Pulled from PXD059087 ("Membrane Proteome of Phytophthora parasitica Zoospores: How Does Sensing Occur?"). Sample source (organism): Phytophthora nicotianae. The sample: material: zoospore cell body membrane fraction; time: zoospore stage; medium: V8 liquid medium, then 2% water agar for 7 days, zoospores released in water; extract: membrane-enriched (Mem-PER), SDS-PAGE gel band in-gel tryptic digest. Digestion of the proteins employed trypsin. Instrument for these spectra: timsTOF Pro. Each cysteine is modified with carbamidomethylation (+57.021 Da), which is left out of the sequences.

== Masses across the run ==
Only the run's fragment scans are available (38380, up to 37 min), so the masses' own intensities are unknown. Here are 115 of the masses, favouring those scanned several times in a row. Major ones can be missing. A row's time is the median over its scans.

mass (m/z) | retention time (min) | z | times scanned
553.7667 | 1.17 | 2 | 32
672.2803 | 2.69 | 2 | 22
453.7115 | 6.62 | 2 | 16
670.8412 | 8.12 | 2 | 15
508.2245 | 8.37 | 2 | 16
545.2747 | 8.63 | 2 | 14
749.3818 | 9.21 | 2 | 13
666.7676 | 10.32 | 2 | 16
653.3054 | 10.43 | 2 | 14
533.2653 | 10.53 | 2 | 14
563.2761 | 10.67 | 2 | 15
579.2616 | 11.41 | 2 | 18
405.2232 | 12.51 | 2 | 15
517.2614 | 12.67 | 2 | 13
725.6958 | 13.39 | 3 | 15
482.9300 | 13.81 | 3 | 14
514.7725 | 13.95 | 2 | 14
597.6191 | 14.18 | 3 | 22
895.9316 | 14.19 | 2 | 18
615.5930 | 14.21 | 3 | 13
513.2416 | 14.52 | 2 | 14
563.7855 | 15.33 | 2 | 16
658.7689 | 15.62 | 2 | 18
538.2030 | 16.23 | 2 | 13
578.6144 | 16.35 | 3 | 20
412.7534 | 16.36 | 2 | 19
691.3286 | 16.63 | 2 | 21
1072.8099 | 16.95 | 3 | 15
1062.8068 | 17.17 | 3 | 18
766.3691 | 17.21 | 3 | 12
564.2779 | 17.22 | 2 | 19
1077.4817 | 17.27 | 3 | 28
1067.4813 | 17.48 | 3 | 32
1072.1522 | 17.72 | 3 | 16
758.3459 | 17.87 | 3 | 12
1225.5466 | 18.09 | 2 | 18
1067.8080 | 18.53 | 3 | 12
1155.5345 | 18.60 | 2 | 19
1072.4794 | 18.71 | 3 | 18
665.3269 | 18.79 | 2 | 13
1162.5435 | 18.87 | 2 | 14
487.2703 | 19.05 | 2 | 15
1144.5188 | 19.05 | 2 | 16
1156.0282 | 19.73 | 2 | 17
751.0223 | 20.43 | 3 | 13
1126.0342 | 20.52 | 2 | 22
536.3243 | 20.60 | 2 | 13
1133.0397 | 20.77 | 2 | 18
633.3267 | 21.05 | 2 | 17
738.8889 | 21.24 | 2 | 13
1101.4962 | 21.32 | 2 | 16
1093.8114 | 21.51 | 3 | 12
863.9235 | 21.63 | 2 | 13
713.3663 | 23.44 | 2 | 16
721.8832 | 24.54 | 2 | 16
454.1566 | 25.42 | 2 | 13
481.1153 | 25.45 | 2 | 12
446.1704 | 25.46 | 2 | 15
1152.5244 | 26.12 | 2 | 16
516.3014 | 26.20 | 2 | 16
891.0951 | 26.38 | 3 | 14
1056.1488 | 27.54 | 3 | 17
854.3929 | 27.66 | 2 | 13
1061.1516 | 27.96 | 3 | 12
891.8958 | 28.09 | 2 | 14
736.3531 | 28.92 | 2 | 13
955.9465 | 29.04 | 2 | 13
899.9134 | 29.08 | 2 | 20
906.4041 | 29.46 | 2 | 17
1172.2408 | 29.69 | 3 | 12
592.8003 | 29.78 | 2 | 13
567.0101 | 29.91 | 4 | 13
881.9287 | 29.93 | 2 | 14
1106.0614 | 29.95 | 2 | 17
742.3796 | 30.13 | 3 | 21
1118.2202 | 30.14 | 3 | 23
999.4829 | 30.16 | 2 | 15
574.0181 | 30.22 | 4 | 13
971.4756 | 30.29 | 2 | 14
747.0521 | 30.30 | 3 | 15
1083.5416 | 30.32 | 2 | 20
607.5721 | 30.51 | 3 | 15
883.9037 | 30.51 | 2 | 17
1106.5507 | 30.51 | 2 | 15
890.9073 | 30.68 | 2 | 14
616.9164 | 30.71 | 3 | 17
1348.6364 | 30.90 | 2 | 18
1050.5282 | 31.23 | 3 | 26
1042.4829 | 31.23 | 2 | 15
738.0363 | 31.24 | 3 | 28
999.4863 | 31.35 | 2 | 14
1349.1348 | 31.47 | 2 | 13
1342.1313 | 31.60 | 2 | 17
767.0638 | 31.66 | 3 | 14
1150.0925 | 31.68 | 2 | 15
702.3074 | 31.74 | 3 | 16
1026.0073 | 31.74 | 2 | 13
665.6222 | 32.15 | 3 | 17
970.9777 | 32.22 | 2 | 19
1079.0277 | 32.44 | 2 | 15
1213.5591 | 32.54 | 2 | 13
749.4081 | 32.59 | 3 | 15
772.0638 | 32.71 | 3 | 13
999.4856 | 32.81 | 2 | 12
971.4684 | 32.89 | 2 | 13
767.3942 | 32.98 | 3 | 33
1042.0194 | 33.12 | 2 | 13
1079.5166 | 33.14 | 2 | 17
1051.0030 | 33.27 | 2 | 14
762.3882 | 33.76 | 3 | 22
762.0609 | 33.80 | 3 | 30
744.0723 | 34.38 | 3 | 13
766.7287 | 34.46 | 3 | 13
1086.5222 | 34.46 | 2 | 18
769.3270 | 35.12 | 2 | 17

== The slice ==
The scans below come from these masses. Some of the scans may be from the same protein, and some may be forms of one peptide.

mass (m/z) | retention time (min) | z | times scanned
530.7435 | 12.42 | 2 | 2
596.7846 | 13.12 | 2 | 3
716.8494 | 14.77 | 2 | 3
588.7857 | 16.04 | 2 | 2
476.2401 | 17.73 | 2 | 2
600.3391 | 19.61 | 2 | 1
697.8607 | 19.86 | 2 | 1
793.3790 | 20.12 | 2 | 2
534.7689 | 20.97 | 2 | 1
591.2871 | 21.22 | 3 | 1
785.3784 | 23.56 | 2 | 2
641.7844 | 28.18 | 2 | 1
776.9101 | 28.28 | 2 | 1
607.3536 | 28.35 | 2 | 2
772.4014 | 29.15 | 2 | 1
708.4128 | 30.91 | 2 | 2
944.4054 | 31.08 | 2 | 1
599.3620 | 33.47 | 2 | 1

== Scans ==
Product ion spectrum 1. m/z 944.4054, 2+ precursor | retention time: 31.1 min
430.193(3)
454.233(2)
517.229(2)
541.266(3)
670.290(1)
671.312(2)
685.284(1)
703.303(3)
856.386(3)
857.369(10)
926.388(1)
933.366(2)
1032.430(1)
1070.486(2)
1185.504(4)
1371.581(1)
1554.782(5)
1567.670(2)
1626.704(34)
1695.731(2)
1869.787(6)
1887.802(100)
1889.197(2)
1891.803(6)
Peptide call: SSSPASWDDVWESGYSK
How sure: 99%
From: Titin (AM587_10015213, A0A0W8D4M7)
Peak labels:
  454.233 y4
  541.266 y5
  856.386 y7
  1070.486 y9
  1185.504 y10
  1371.581 y11
  1626.704 y14
  857.369 y15^2
  430.193 b5
  517.229 b6
  703.303 b7
  933.366 b9
  1032.430 b10
  1695.731 y15-18
  685.284 b7-18
  1887.802 precursor

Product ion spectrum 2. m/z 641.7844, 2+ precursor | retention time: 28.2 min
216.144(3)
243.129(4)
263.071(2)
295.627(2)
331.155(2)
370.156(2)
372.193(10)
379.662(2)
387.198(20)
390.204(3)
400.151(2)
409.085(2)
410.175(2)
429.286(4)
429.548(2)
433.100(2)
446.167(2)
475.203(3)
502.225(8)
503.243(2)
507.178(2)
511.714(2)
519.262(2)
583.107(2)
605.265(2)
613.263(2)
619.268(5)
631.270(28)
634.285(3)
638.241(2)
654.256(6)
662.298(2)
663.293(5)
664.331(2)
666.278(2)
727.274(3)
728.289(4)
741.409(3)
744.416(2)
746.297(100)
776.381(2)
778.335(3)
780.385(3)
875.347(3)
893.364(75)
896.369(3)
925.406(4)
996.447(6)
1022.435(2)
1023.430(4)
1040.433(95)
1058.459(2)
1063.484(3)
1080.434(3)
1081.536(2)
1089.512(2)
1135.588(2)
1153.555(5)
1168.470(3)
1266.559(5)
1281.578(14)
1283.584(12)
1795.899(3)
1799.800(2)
Peptide call: EIFFDEDPDR
How sure: 99%
From: Titin (AM587_10015213, A0A0W8D4M7)
Peak labels:
  387.198 y3
  502.225 y4
  631.270 y5
  746.297 y6
  893.364 y7
  1040.433 y8
  390.204 b3
  896.369 b7
  613.263 y5-18
  728.289 y6-18
  875.347 y7-18
  511.714 y8-18^2
  372.193 b3-18
  519.262 b4-18
  634.285 b5-18
  410.175 int FFD

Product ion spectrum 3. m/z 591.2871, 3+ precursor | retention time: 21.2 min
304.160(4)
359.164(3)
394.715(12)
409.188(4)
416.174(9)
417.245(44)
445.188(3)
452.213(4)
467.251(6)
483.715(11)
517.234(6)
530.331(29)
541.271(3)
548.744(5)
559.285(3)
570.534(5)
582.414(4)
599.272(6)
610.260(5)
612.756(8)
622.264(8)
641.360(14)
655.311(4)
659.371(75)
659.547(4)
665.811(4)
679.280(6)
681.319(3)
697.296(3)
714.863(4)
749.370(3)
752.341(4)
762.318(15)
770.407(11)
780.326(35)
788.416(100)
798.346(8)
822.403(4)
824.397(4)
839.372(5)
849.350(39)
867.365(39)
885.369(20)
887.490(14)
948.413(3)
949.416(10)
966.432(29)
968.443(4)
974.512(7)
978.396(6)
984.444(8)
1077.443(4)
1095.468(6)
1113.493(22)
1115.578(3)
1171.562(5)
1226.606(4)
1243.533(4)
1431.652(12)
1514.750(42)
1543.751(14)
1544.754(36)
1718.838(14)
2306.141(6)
Peptide call: EQSGHTGTSVEEILER
How sure: 99%
From: Titin (AM587_10015213, A0A0W8D4M7)
Peak labels:
  304.160 y2
  417.245 y3
  530.331 y4
  659.371 y5
  788.416 y6
  394.715 y6^2
  887.490 y7
  974.512 y8
  1514.750 y14
  697.296 b7
  798.346 b8
  885.369 b9
  984.444 b10
  1113.493 b11
  641.360 y5-18
  770.407 y6-18
  1115.578 y10-17
  749.370 y14-17^2
  622.264 b6-18
  679.280 b7-18
  780.326 b8-18
  867.365 b9-18
  966.432 b10-18
  483.715 b10-18^2
  1095.468 b11-18
  612.756 b12-18^2

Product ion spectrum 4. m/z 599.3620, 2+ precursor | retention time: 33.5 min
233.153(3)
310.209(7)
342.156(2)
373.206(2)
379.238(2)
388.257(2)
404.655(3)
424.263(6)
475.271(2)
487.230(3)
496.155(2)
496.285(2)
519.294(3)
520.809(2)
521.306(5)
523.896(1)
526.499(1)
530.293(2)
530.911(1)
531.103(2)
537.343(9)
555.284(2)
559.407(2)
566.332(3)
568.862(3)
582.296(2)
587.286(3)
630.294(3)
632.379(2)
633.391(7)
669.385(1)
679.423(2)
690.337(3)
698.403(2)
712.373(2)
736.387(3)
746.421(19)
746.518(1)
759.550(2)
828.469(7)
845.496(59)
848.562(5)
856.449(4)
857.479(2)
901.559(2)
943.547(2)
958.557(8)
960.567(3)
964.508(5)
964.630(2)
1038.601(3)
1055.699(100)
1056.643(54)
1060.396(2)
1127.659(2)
Peptide call: AAPIVNLMQLK
How sure: 90%
From: Titin (AM587_10015213, A0A0W8D4M7)
Peak labels:
  388.257 y3
  519.294 y4
  632.379 y5
  746.421 y6
  845.496 y7
  958.557 y8
  566.332 b6
  679.423 b7
  828.469 y7-17
  1038.601 y9-17
  487.230 int NLMQ
  537.343 int PIVNL

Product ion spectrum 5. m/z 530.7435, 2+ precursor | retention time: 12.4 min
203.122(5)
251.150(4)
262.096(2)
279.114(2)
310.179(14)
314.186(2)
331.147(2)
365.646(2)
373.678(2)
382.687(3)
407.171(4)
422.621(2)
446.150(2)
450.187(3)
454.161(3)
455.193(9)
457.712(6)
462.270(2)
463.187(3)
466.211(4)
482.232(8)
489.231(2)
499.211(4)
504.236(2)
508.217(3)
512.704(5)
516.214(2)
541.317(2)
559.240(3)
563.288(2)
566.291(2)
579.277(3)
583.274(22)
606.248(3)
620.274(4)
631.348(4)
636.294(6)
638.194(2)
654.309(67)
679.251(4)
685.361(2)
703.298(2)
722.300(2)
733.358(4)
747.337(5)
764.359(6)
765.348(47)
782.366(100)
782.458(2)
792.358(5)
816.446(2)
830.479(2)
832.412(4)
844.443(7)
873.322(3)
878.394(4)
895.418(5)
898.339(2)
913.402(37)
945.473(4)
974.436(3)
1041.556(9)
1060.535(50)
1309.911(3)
Peptide call: FMQATGDYK
How sure: 99%
From: Titin (AM587_10015213, A0A0W8D4M7)
Peak labels:
  310.179 y2
  482.232 y4
  583.274 y5
  654.309 y6
  782.366 y7
  913.402 y8
  279.114 b2
  407.171 b3
  636.294 y6-18
  764.359 y7-18
  765.348 y7-17
  382.687 y7-18^2

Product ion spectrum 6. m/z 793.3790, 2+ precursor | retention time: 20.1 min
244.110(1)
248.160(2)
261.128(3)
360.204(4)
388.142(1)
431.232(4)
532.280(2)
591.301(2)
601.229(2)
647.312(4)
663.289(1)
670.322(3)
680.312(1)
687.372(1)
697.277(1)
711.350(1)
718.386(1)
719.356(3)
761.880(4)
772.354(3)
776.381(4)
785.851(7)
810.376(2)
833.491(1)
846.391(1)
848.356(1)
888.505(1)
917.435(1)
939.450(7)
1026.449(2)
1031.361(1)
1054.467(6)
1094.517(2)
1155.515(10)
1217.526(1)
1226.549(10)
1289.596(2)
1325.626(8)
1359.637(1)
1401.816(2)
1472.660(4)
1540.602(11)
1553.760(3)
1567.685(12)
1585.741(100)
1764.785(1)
Peptide call: LM[Oxidation]VATDYGQVEDTK
How sure: 99%
From: Titin (AM587_10015213, A0A0W8D4M7)
Peak labels:
  248.160 y2
  591.301 y5
  719.356 y6
  776.381 y7
  939.450 y8
  1054.467 y9
  1155.515 y10
  1226.549 y11
  1325.626 y12
  1472.660 y13
  261.128 b2
  431.232 b4
  532.280 b5
  647.312 b6
  810.376 b7
  1094.517 b10
  1585.741 precursor

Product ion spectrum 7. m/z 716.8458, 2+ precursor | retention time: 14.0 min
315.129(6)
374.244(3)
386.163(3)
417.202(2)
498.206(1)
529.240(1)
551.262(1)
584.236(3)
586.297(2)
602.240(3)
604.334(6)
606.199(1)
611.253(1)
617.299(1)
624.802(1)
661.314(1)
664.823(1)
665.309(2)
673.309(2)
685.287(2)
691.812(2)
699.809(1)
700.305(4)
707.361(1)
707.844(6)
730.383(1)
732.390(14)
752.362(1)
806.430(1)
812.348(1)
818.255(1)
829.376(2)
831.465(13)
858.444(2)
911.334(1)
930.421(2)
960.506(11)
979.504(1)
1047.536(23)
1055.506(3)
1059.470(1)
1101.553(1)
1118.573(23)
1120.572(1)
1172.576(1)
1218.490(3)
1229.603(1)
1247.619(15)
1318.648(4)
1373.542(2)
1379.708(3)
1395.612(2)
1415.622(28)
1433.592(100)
Peptide call: NAEASEVQTELNK
How sure: 99%
From: Titin (AM587_10015213, A0A0W8D4M7)
Peak labels:
  374.244 y3
  604.334 y5
  732.390 y6
  831.465 y7
  960.506 y8
  1047.536 y9
  1118.573 y10
  1247.619 y11
  1318.648 y12
  315.129 b3
  386.163 b4
  602.240 b6
  829.376 b8
  930.421 b9
  1059.470 b10
  1101.553 y10-17
  1229.603 y11-18
  584.236 b6-18
  812.348 b8-17
  707.844 precursor-18^2

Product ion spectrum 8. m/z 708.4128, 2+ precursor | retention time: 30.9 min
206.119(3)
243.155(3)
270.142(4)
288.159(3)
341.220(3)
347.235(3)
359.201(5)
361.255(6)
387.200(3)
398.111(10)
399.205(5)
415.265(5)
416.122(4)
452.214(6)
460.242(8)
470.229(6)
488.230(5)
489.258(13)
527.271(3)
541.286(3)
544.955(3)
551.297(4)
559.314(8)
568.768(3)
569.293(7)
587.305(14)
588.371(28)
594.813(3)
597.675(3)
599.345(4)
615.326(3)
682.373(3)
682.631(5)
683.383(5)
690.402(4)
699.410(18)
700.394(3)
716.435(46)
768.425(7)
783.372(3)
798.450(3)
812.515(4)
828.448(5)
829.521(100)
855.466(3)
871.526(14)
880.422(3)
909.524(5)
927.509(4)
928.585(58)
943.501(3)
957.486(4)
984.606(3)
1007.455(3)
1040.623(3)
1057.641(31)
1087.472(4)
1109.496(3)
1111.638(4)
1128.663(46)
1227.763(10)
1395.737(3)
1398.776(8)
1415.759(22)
Peptide call: TSVAEVLQVQTLK
How sure: 99%
From: Titin (AM587_10015213, A0A0W8D4M7)
Peak labels:
  588.371 y5
  716.435 y6
  829.521 y7
  415.265 y7^2
  928.585 y8
  1057.641 y9
  1128.663 y10
  288.159 b3
  488.230 b5
  587.305 b6
  700.394 b7
  828.448 b8
  927.509 b9
  1111.638 y10-17
  270.142 b3-18
  470.229 b5-18
  569.293 b6-18
  682.373 b7-18
  460.242 a5
  559.314 a6
  699.410 precursor-18^2
  341.220 int VLQ

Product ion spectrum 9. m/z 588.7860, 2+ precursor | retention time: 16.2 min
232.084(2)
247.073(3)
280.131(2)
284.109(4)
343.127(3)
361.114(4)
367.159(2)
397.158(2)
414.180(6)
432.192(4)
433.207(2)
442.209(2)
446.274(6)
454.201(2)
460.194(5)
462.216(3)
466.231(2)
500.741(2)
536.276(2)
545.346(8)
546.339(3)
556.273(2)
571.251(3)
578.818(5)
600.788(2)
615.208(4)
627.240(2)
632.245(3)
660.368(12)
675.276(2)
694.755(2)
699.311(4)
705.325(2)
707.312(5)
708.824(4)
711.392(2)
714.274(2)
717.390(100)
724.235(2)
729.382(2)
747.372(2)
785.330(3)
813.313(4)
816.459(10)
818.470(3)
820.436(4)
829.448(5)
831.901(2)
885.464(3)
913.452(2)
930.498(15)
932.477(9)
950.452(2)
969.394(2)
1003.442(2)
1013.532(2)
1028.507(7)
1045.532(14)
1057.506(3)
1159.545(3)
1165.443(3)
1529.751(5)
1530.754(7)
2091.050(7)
Peptide call: MDNVGDVAVTR
How sure: 99%
From: Titin (AM587_10015213, A0A0W8D4M7)
Peak labels:
  446.274 y4
  545.346 y5
  660.368 y6
  717.390 y7
  816.459 y8
  930.498 y9
  1045.532 y10
  247.073 b2
  361.114 b3
  460.194 b4
  632.245 b6
  1028.507 y10-17
  615.208 b6-17
  714.274 b7-17
  432.192 a4

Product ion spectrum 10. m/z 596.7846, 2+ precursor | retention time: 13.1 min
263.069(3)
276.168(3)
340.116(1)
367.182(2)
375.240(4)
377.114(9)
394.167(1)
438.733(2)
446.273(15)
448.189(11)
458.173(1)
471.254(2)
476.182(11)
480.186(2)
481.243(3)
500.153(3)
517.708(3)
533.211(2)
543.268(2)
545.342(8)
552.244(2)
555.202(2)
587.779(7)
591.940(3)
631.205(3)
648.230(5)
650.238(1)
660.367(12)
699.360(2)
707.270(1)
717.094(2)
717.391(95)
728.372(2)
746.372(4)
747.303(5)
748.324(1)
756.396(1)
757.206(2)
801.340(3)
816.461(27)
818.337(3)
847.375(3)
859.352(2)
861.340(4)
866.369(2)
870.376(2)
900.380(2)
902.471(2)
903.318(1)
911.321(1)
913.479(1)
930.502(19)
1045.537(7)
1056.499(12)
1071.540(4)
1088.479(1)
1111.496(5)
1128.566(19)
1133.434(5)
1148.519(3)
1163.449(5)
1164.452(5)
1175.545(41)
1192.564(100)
Compared with scan 9, the neutral mass is about 16.00 Da heavier. The peaks in common include that scan's y4, y5, y6, y7, y8, y9 and y10. Moved by the same mass: that scan's b2 to 263.069, b3 to 377.114, b4 to 476.182, b6 to 648.230.
Peptide call: M[Oxidation]DNVGDVAVTR
How sure: 99%
From: Titin (AM587_10015213, A0A0W8D4M7)
Peak labels:
  276.168 y2
  375.240 y3
  446.273 y4
  545.342 y5
  660.367 y6
  717.391 y7
  816.461 y8
  930.502 y9
  1045.537 y10
  263.069 b2
  377.114 b3
  476.182 b4
  648.230 b6
  747.303 b7
  818.337 b8
  913.479 y9-17
  458.173 b4-18
  631.205 b6-17
  900.380 b9-17
  448.189 a4
  587.779 precursor-18^2
  1192.564 precursor

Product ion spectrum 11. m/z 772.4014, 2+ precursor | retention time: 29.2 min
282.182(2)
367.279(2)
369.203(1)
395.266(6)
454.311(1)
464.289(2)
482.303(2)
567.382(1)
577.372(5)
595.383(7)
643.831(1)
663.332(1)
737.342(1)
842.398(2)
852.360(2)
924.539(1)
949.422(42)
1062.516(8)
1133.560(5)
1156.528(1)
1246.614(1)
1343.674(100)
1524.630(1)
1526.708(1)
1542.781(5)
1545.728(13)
Peptide call: SIPLALPDDSTTASR
How sure: 99%
From: Titin (AM587_10015213, A0A0W8D4M7)
Peak labels:
  737.342 y7
  852.360 y8
  949.422 y9
  1062.516 y10
  1133.560 y11
  1246.614 y12
  1343.674 y13
  482.303 b5
  595.383 b6
  663.332 y13-18^2
  464.289 b5-18
  577.372 b6-18
  567.382 a6
  282.182 int PLA
  395.266 int IPLA

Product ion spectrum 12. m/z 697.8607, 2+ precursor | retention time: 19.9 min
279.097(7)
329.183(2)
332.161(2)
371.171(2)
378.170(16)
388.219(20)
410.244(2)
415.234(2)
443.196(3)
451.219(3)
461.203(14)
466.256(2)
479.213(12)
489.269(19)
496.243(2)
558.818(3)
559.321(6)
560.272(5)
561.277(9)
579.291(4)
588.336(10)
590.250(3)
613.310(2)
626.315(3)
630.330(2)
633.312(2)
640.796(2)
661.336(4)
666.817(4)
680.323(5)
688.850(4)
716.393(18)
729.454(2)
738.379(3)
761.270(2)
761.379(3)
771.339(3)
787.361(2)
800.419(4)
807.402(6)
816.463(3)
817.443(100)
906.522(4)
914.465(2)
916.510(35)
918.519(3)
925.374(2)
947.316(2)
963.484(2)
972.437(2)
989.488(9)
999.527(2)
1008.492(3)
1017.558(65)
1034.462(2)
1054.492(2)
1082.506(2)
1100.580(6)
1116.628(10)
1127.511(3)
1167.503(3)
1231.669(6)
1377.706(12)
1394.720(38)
Peptide call: YDVTVTQVTPGSK
How sure: 99%
From: Titin (AM587_10015213, A0A0W8D4M7)
Peak labels:
  388.219 y4
  489.269 y5
  588.336 y6
  716.393 y7
  817.443 y8
  916.510 y9
  1017.558 y10
  1116.628 y11
  558.818 y11^2
  1231.669 y12
  279.097 b2
  378.170 b3
  479.213 b4
  807.402 b7
  800.419 y8-17
  461.203 b4-18
  560.272 b5-18
  989.488 b9-18
  451.219 a4
  688.850 precursor-18^2
  1394.720 precursor
  329.183 int VTQ

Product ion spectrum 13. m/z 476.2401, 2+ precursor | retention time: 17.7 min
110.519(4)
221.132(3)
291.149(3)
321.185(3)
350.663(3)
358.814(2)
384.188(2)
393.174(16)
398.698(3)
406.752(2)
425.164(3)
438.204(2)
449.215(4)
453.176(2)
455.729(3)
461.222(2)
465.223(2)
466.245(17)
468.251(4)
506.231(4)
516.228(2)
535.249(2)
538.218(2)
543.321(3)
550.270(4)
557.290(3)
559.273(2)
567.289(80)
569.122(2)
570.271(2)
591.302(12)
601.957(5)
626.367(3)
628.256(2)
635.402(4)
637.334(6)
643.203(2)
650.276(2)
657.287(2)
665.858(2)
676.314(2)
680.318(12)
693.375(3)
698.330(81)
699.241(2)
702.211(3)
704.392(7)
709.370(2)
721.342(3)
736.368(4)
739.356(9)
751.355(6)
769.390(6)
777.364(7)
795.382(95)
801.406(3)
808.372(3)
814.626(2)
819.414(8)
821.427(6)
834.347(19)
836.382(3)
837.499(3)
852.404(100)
Peptide call: VGPMTFGSR
How sure: 99%
From: Titin (AM587_10015213, A0A0W8D4M7)
Peak labels:
  466.245 y4
  567.289 y5
  698.330 y6
  795.382 y7
  852.404 y8
  777.364 b8
  449.215 y4-17
  680.318 y6-18
  393.174 int TFGS

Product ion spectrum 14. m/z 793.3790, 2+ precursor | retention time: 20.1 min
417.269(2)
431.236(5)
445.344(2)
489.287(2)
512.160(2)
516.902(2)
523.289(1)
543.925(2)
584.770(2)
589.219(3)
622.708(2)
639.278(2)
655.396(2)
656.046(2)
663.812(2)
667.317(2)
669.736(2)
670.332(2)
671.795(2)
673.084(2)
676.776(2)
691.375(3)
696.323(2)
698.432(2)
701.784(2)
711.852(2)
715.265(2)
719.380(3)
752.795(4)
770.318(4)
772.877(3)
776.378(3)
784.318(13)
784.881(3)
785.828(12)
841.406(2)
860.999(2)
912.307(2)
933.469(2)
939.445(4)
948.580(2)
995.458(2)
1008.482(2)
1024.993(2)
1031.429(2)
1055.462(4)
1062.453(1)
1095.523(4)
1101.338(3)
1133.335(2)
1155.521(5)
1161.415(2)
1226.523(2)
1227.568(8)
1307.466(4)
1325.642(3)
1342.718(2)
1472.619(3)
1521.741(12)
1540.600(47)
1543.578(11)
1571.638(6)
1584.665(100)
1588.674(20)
Same precursor as scan 6 and at about the same time. Recurring here: that scan's b4, y7, y8, y10 and y12.
Peptide call: LM[Oxidation]VATDYGQVEDTK
How sure: 90%
From: Titin (AM587_10015213, A0A0W8D4M7)
Peak labels:
  776.378 y7
  939.445 y8
  1155.521 y10
  1325.642 y12
  431.236 b4
  995.458 b9

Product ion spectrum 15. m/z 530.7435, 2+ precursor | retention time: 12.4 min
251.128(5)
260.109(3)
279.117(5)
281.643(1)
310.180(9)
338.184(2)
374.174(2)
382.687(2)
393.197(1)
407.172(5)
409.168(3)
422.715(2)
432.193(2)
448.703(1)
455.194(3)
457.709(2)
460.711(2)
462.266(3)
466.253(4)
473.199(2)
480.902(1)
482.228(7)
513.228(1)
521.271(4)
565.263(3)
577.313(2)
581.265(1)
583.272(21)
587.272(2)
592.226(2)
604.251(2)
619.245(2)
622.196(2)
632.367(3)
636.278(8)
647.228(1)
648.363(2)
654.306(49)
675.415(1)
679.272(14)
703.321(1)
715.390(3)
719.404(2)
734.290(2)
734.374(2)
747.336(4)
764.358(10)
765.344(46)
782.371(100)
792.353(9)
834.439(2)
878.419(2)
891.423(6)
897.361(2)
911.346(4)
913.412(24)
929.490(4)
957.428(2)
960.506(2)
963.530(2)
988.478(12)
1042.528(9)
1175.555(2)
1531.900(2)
Same precursor as scan 5 and at about the same time. Shared peaks include that scan's b2, b3, y2, y4, y5, y6, y7 and y8.
Peptide call: FMQATGDYK
How sure: 99%
From: Titin (AM587_10015213, A0A0W8D4M7)
Peak labels:
  310.180 y2
  482.228 y4
  583.272 y5
  654.306 y6
  782.371 y7
  913.412 y8
  279.117 b2
  407.172 b3
  636.278 b6
  565.263 y5-18
  764.358 y7-18
  765.344 y7-17
  382.687 y7-18^2
  448.703 y8-17^2
  619.245 b6-17
  734.290 b7-17
  897.361 b8-17
  260.109 int MQ
  432.193 int MQAT

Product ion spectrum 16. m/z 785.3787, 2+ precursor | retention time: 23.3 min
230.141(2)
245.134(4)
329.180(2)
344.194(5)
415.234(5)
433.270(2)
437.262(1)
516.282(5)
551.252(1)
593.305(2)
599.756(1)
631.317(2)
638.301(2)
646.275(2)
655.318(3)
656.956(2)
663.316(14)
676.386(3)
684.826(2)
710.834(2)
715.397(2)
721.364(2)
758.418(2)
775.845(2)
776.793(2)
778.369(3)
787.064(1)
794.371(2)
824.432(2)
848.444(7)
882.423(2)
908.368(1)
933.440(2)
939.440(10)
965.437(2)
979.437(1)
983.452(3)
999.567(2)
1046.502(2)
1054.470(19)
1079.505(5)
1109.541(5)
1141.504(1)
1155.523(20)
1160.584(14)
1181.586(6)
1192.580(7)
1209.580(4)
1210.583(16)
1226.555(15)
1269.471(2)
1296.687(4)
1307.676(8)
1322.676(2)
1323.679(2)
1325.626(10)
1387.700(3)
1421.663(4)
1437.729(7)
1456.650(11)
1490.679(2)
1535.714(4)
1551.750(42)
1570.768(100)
Compared with scan 6, this peptide measures about 16.00 Da lighter. Shared peaks include that scan's y8, y9, y10, y11 and y12. Moved by the same mass: that scan's b2 to 245.134, b4 to 415.234, b5 to 516.282, b6 to 631.317, b7 to 794.371.
Peptide call: LMVATDYGQVEDTK
How sure: 99%
From: Titin (AM587_10015213, A0A0W8D4M7)
Peak labels:
  939.440 y8
  1054.470 y9
  1155.523 y10
  1226.555 y11
  1325.626 y12
  663.316 y12^2
  1456.650 y13
  245.134 b2
  344.194 b3
  415.234 b4
  516.282 b5
  631.317 b6
  794.371 b7
  979.437 b9

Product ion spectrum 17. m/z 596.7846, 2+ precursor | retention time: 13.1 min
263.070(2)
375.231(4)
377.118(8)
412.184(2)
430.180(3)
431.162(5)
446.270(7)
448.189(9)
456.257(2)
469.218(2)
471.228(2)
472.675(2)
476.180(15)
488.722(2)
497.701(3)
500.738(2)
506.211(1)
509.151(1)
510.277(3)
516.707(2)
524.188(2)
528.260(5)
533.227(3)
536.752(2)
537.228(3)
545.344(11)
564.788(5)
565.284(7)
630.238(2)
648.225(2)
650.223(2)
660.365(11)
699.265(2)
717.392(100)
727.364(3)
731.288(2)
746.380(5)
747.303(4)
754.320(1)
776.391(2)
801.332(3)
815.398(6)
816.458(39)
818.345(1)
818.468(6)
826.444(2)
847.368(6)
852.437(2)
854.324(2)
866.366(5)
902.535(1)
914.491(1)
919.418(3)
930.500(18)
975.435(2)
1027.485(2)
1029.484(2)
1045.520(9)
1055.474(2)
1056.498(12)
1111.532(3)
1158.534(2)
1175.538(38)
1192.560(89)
Same precursor as scan 10 and at about the same time. The peaks in common include that scan's y3, y4, y5, y6, y7, y8, y9 and y10.
Peptide call: M[Oxidation]DNVGDVAVTR
How sure: 99%
From: Titin (AM587_10015213, A0A0W8D4M7)
Peak labels:
  375.231 y3
  446.270 y4
  545.344 y5
  660.365 y6
  717.392 y7
  816.458 y8
  930.500 y9
  1045.520 y10
  263.070 b2
  377.118 b3
  476.180 b4
  648.225 b6
  747.303 b7
  818.345 b8
  412.184 b4-64
  448.189 a4
  564.788 precursor-64^2
  1192.560 precursor

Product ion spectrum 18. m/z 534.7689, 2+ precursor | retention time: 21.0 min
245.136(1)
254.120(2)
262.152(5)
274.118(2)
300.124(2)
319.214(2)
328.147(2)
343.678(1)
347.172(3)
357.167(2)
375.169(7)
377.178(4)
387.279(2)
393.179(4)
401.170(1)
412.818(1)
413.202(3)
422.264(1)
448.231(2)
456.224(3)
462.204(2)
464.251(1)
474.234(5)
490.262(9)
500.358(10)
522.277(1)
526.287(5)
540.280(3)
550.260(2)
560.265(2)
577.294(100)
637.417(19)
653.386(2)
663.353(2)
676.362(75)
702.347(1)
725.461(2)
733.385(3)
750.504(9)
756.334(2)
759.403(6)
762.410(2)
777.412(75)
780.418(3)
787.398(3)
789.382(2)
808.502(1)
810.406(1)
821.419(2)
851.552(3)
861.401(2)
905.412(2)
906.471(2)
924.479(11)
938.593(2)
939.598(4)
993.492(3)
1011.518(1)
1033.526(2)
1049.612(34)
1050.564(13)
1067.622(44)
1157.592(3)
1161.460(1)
Peptide call: GSFTVSIDSR
How sure: 99%
From: Titin (AM587_10015213, A0A0W8D4M7)
Peak labels:
  262.152 y2
  377.178 y3
  490.262 y4
  577.294 y5
  676.362 y6
  777.412 y7
  924.479 y8
  1011.518 y9
  393.179 b4
  560.265 y5-17
  759.403 y7-18
  906.471 y8-18
  993.492 y9-18
  274.118 b3-18
  375.169 b4-18
  474.234 b5-18
  789.382 b8-18

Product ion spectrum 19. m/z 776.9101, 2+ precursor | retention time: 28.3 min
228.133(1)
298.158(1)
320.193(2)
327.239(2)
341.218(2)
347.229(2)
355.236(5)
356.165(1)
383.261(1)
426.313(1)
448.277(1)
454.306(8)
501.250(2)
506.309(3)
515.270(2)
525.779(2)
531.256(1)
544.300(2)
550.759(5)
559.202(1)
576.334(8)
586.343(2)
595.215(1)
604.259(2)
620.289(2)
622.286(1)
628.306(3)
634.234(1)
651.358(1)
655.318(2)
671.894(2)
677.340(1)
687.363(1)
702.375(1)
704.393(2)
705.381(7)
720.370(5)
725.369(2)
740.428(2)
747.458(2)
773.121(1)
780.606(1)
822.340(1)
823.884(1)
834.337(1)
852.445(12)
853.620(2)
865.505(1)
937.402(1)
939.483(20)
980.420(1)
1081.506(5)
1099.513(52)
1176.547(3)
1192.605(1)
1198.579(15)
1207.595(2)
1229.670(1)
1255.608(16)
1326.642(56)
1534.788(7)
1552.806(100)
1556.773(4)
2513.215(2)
Peptide call: LIAGVCSFEAGTVTK
How sure: 99%
From: Titin (AM587_10015213, A0A0W8D4M7)
Peak labels:
  347.229 y3
  448.277 y4
  576.334 y6
  705.381 y7
  852.445 y8
  939.483 y9
  1099.513 y10
  1198.579 y11
  1255.608 y12
  628.306 y12^2
  1326.642 y13
  720.370 y14^2
  355.236 b4
  454.306 b5
  687.363 y7-18
  1081.506 y10-18
  655.318 y13-17^2
  327.239 a4
  426.313 a5
  1552.806 precursor
  228.133 int AGV
  341.218 int IAGV

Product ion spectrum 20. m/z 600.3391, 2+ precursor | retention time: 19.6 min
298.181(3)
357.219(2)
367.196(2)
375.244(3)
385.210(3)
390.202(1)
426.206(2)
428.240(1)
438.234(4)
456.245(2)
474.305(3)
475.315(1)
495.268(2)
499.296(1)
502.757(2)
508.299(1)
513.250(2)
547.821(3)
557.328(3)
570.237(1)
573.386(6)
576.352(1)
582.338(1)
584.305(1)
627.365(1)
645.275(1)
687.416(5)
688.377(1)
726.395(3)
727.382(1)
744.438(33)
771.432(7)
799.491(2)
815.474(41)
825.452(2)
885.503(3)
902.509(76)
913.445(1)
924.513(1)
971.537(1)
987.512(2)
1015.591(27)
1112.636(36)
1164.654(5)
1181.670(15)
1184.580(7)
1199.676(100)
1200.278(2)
Peptide call: SPLSAGNVVVTR
How sure: 99%
From: Titin (AM587_10015213, A0A0W8D4M7)
Peak labels:
  474.305 y4
  687.416 y6
  744.438 y7
  815.474 y8
  902.509 y9
  1015.591 y10
  508.299 y10^2
  1112.636 y11
  298.181 b3
  385.210 b4
  456.245 b5
  825.452 b9
  924.513 b10
  357.219 y3-18
  499.296 y10-18^2
  547.821 y11-18^2
  367.196 b4-18
  438.234 b5-18
  1199.676 precursor

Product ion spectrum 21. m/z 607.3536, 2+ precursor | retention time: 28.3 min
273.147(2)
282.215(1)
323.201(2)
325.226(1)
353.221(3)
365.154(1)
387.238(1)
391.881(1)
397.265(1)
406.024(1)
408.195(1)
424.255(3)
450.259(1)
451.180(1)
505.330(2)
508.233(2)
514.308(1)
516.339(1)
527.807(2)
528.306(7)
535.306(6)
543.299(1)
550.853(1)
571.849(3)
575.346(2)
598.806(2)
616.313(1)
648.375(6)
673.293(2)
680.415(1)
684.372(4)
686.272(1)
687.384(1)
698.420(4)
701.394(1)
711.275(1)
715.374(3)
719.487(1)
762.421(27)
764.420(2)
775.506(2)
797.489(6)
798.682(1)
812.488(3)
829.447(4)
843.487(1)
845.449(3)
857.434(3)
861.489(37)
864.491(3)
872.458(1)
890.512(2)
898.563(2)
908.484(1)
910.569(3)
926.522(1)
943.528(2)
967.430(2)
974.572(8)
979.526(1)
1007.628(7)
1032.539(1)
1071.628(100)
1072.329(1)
Compared with scan 4, this peptide measures about 15.98 Da heavier. Moved by the same mass: that scan's y5 to 648.375, y6 to 762.421, y7 to 861.489.
Peptide call: AAPIVNLM[Oxidation]QLK
How sure: 99%
From: Titin (AM587_10015213, A0A0W8D4M7)
Peak labels:
  648.375 y5
  762.421 y6
  861.489 y7
  974.572 y8
  1071.628 y9
  353.221 b4
  698.420 y6-64
  797.489 y7-64
  910.569 y8-64
  1007.628 y9-64
  527.807 y9-17^2
  890.512 b9-64
  325.226 a4
  424.255 int PIVN

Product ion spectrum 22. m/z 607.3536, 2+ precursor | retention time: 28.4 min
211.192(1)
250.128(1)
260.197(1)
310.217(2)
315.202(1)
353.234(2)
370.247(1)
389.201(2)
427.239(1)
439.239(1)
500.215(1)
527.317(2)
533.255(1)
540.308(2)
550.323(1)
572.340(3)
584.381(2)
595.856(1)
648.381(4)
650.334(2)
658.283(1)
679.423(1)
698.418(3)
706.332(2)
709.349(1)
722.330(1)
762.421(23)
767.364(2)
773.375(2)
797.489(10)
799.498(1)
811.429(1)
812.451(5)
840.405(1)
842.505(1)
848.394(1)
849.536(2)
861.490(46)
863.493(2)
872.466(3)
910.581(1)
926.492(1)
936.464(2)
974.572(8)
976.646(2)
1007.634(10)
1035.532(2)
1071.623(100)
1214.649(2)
The same precursor as scan 21 and at about the same time. Recurring here: scan 21's y5, y6, y7, y8 and y9.
Peptide call: AAPIVNLM[Oxidation]QLK
How sure: 99%
From: Titin (AM587_10015213, A0A0W8D4M7)
Peak labels:
  260.197 y2
  648.381 y5
  762.421 y6
  861.490 y7
  974.572 y8
  1071.623 y9
  679.423 b7
  370.247 y3-18
  584.381 y5-64
  698.418 y6-64
  797.489 y7-64
  910.581 y8-64
  1007.634 y9-64

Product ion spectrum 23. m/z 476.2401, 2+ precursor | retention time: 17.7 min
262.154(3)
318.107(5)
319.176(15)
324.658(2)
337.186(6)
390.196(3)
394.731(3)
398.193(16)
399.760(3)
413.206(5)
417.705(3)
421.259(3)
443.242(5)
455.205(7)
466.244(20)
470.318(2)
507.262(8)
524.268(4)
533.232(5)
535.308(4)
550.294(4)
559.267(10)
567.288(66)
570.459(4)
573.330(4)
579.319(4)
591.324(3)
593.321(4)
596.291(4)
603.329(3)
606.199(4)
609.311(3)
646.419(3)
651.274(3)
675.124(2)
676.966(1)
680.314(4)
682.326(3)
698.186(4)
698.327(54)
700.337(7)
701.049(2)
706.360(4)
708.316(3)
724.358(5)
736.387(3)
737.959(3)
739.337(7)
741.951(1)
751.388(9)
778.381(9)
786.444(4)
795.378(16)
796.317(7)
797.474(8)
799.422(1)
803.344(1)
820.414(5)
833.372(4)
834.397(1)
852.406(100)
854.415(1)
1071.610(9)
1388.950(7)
Same precursor as scan 13 and at about the same time. Recurring here: that scan's y4, y5, y6, y7 and y8.
Peptide call: VGPMTFGSR
How sure: 99%
From: Titin (AM587_10015213, A0A0W8D4M7)
Peak labels:
  262.154 y2
  319.176 y3
  466.244 y4
  567.288 y5
  698.327 y6
  795.378 y7
  398.193 y7^2
  852.406 y8
  680.314 y6-18
  834.397 y8-18
  417.705 y8-18^2

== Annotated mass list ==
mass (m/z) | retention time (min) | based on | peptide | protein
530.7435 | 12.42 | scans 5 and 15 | FMQATGDYK | Titin (A0A0W8D4M7)
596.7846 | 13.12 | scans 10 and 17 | M[Oxidation]DNVGDVAVTR | Titin (A0A0W8D4M7)
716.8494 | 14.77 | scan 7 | NAEASEVQTELNK | Titin (A0A0W8D4M7)
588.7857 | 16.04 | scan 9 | MDNVGDVAVTR | Titin (A0A0W8D4M7)
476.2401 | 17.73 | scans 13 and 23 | VGPMTFGSR | Titin (A0A0W8D4M7)
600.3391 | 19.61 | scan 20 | SPLSAGNVVVTR | Titin (A0A0W8D4M7)
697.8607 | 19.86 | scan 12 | YDVTVTQVTPGSK | Titin (A0A0W8D4M7)
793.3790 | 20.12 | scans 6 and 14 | LM[Oxidation]VATDYGQVEDTK | Titin (A0A0W8D4M7)
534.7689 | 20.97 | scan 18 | GSFTVSIDSR | Titin (A0A0W8D4M7)
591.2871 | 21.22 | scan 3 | EQSGHTGTSVEEILER | Titin (A0A0W8D4M7)
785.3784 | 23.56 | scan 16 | LMVATDYGQVEDTK | Titin (A0A0W8D4M7)
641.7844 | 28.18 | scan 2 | EIFFDEDPDR | Titin (A0A0W8D4M7)
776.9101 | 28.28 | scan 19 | LIAGVCSFEAGTVTK | Titin (A0A0W8D4M7)
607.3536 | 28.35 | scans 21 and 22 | AAPIVNLM[Oxidation]QLK | Titin (A0A0W8D4M7)
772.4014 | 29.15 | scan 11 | SIPLALPDDSTTASR | Titin (A0A0W8D4M7)
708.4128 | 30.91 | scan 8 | TSVAEVLQVQTLK | Titin (A0A0W8D4M7)
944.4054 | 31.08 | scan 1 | SSSPASWDDVWESGYSK | Titin (A0A0W8D4M7)
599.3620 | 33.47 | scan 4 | AAPIVNLMQLK | Titin (A0A0W8D4M7)

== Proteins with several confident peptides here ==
- Scans 1, 2, 3, 4, 5, 6, 7, 8, 9, 10, 11, 12, 13, 14, 15, 16, 17, 18, 19, 20, 21, 22 and 23: 15 peptides of Titin (AM587_10015213, A0A0W8D4M7). These scans cover residues 2811-2823, 3037-3051, 3425-3437, 3489-3505, 3549-3558, 3585-3611, 3867-3879, 3898-3907, 3964-3972, 4235-4243, 4293-4306, 4337-4348, 4505-4515 and 4829-4843 of its 7383 residues.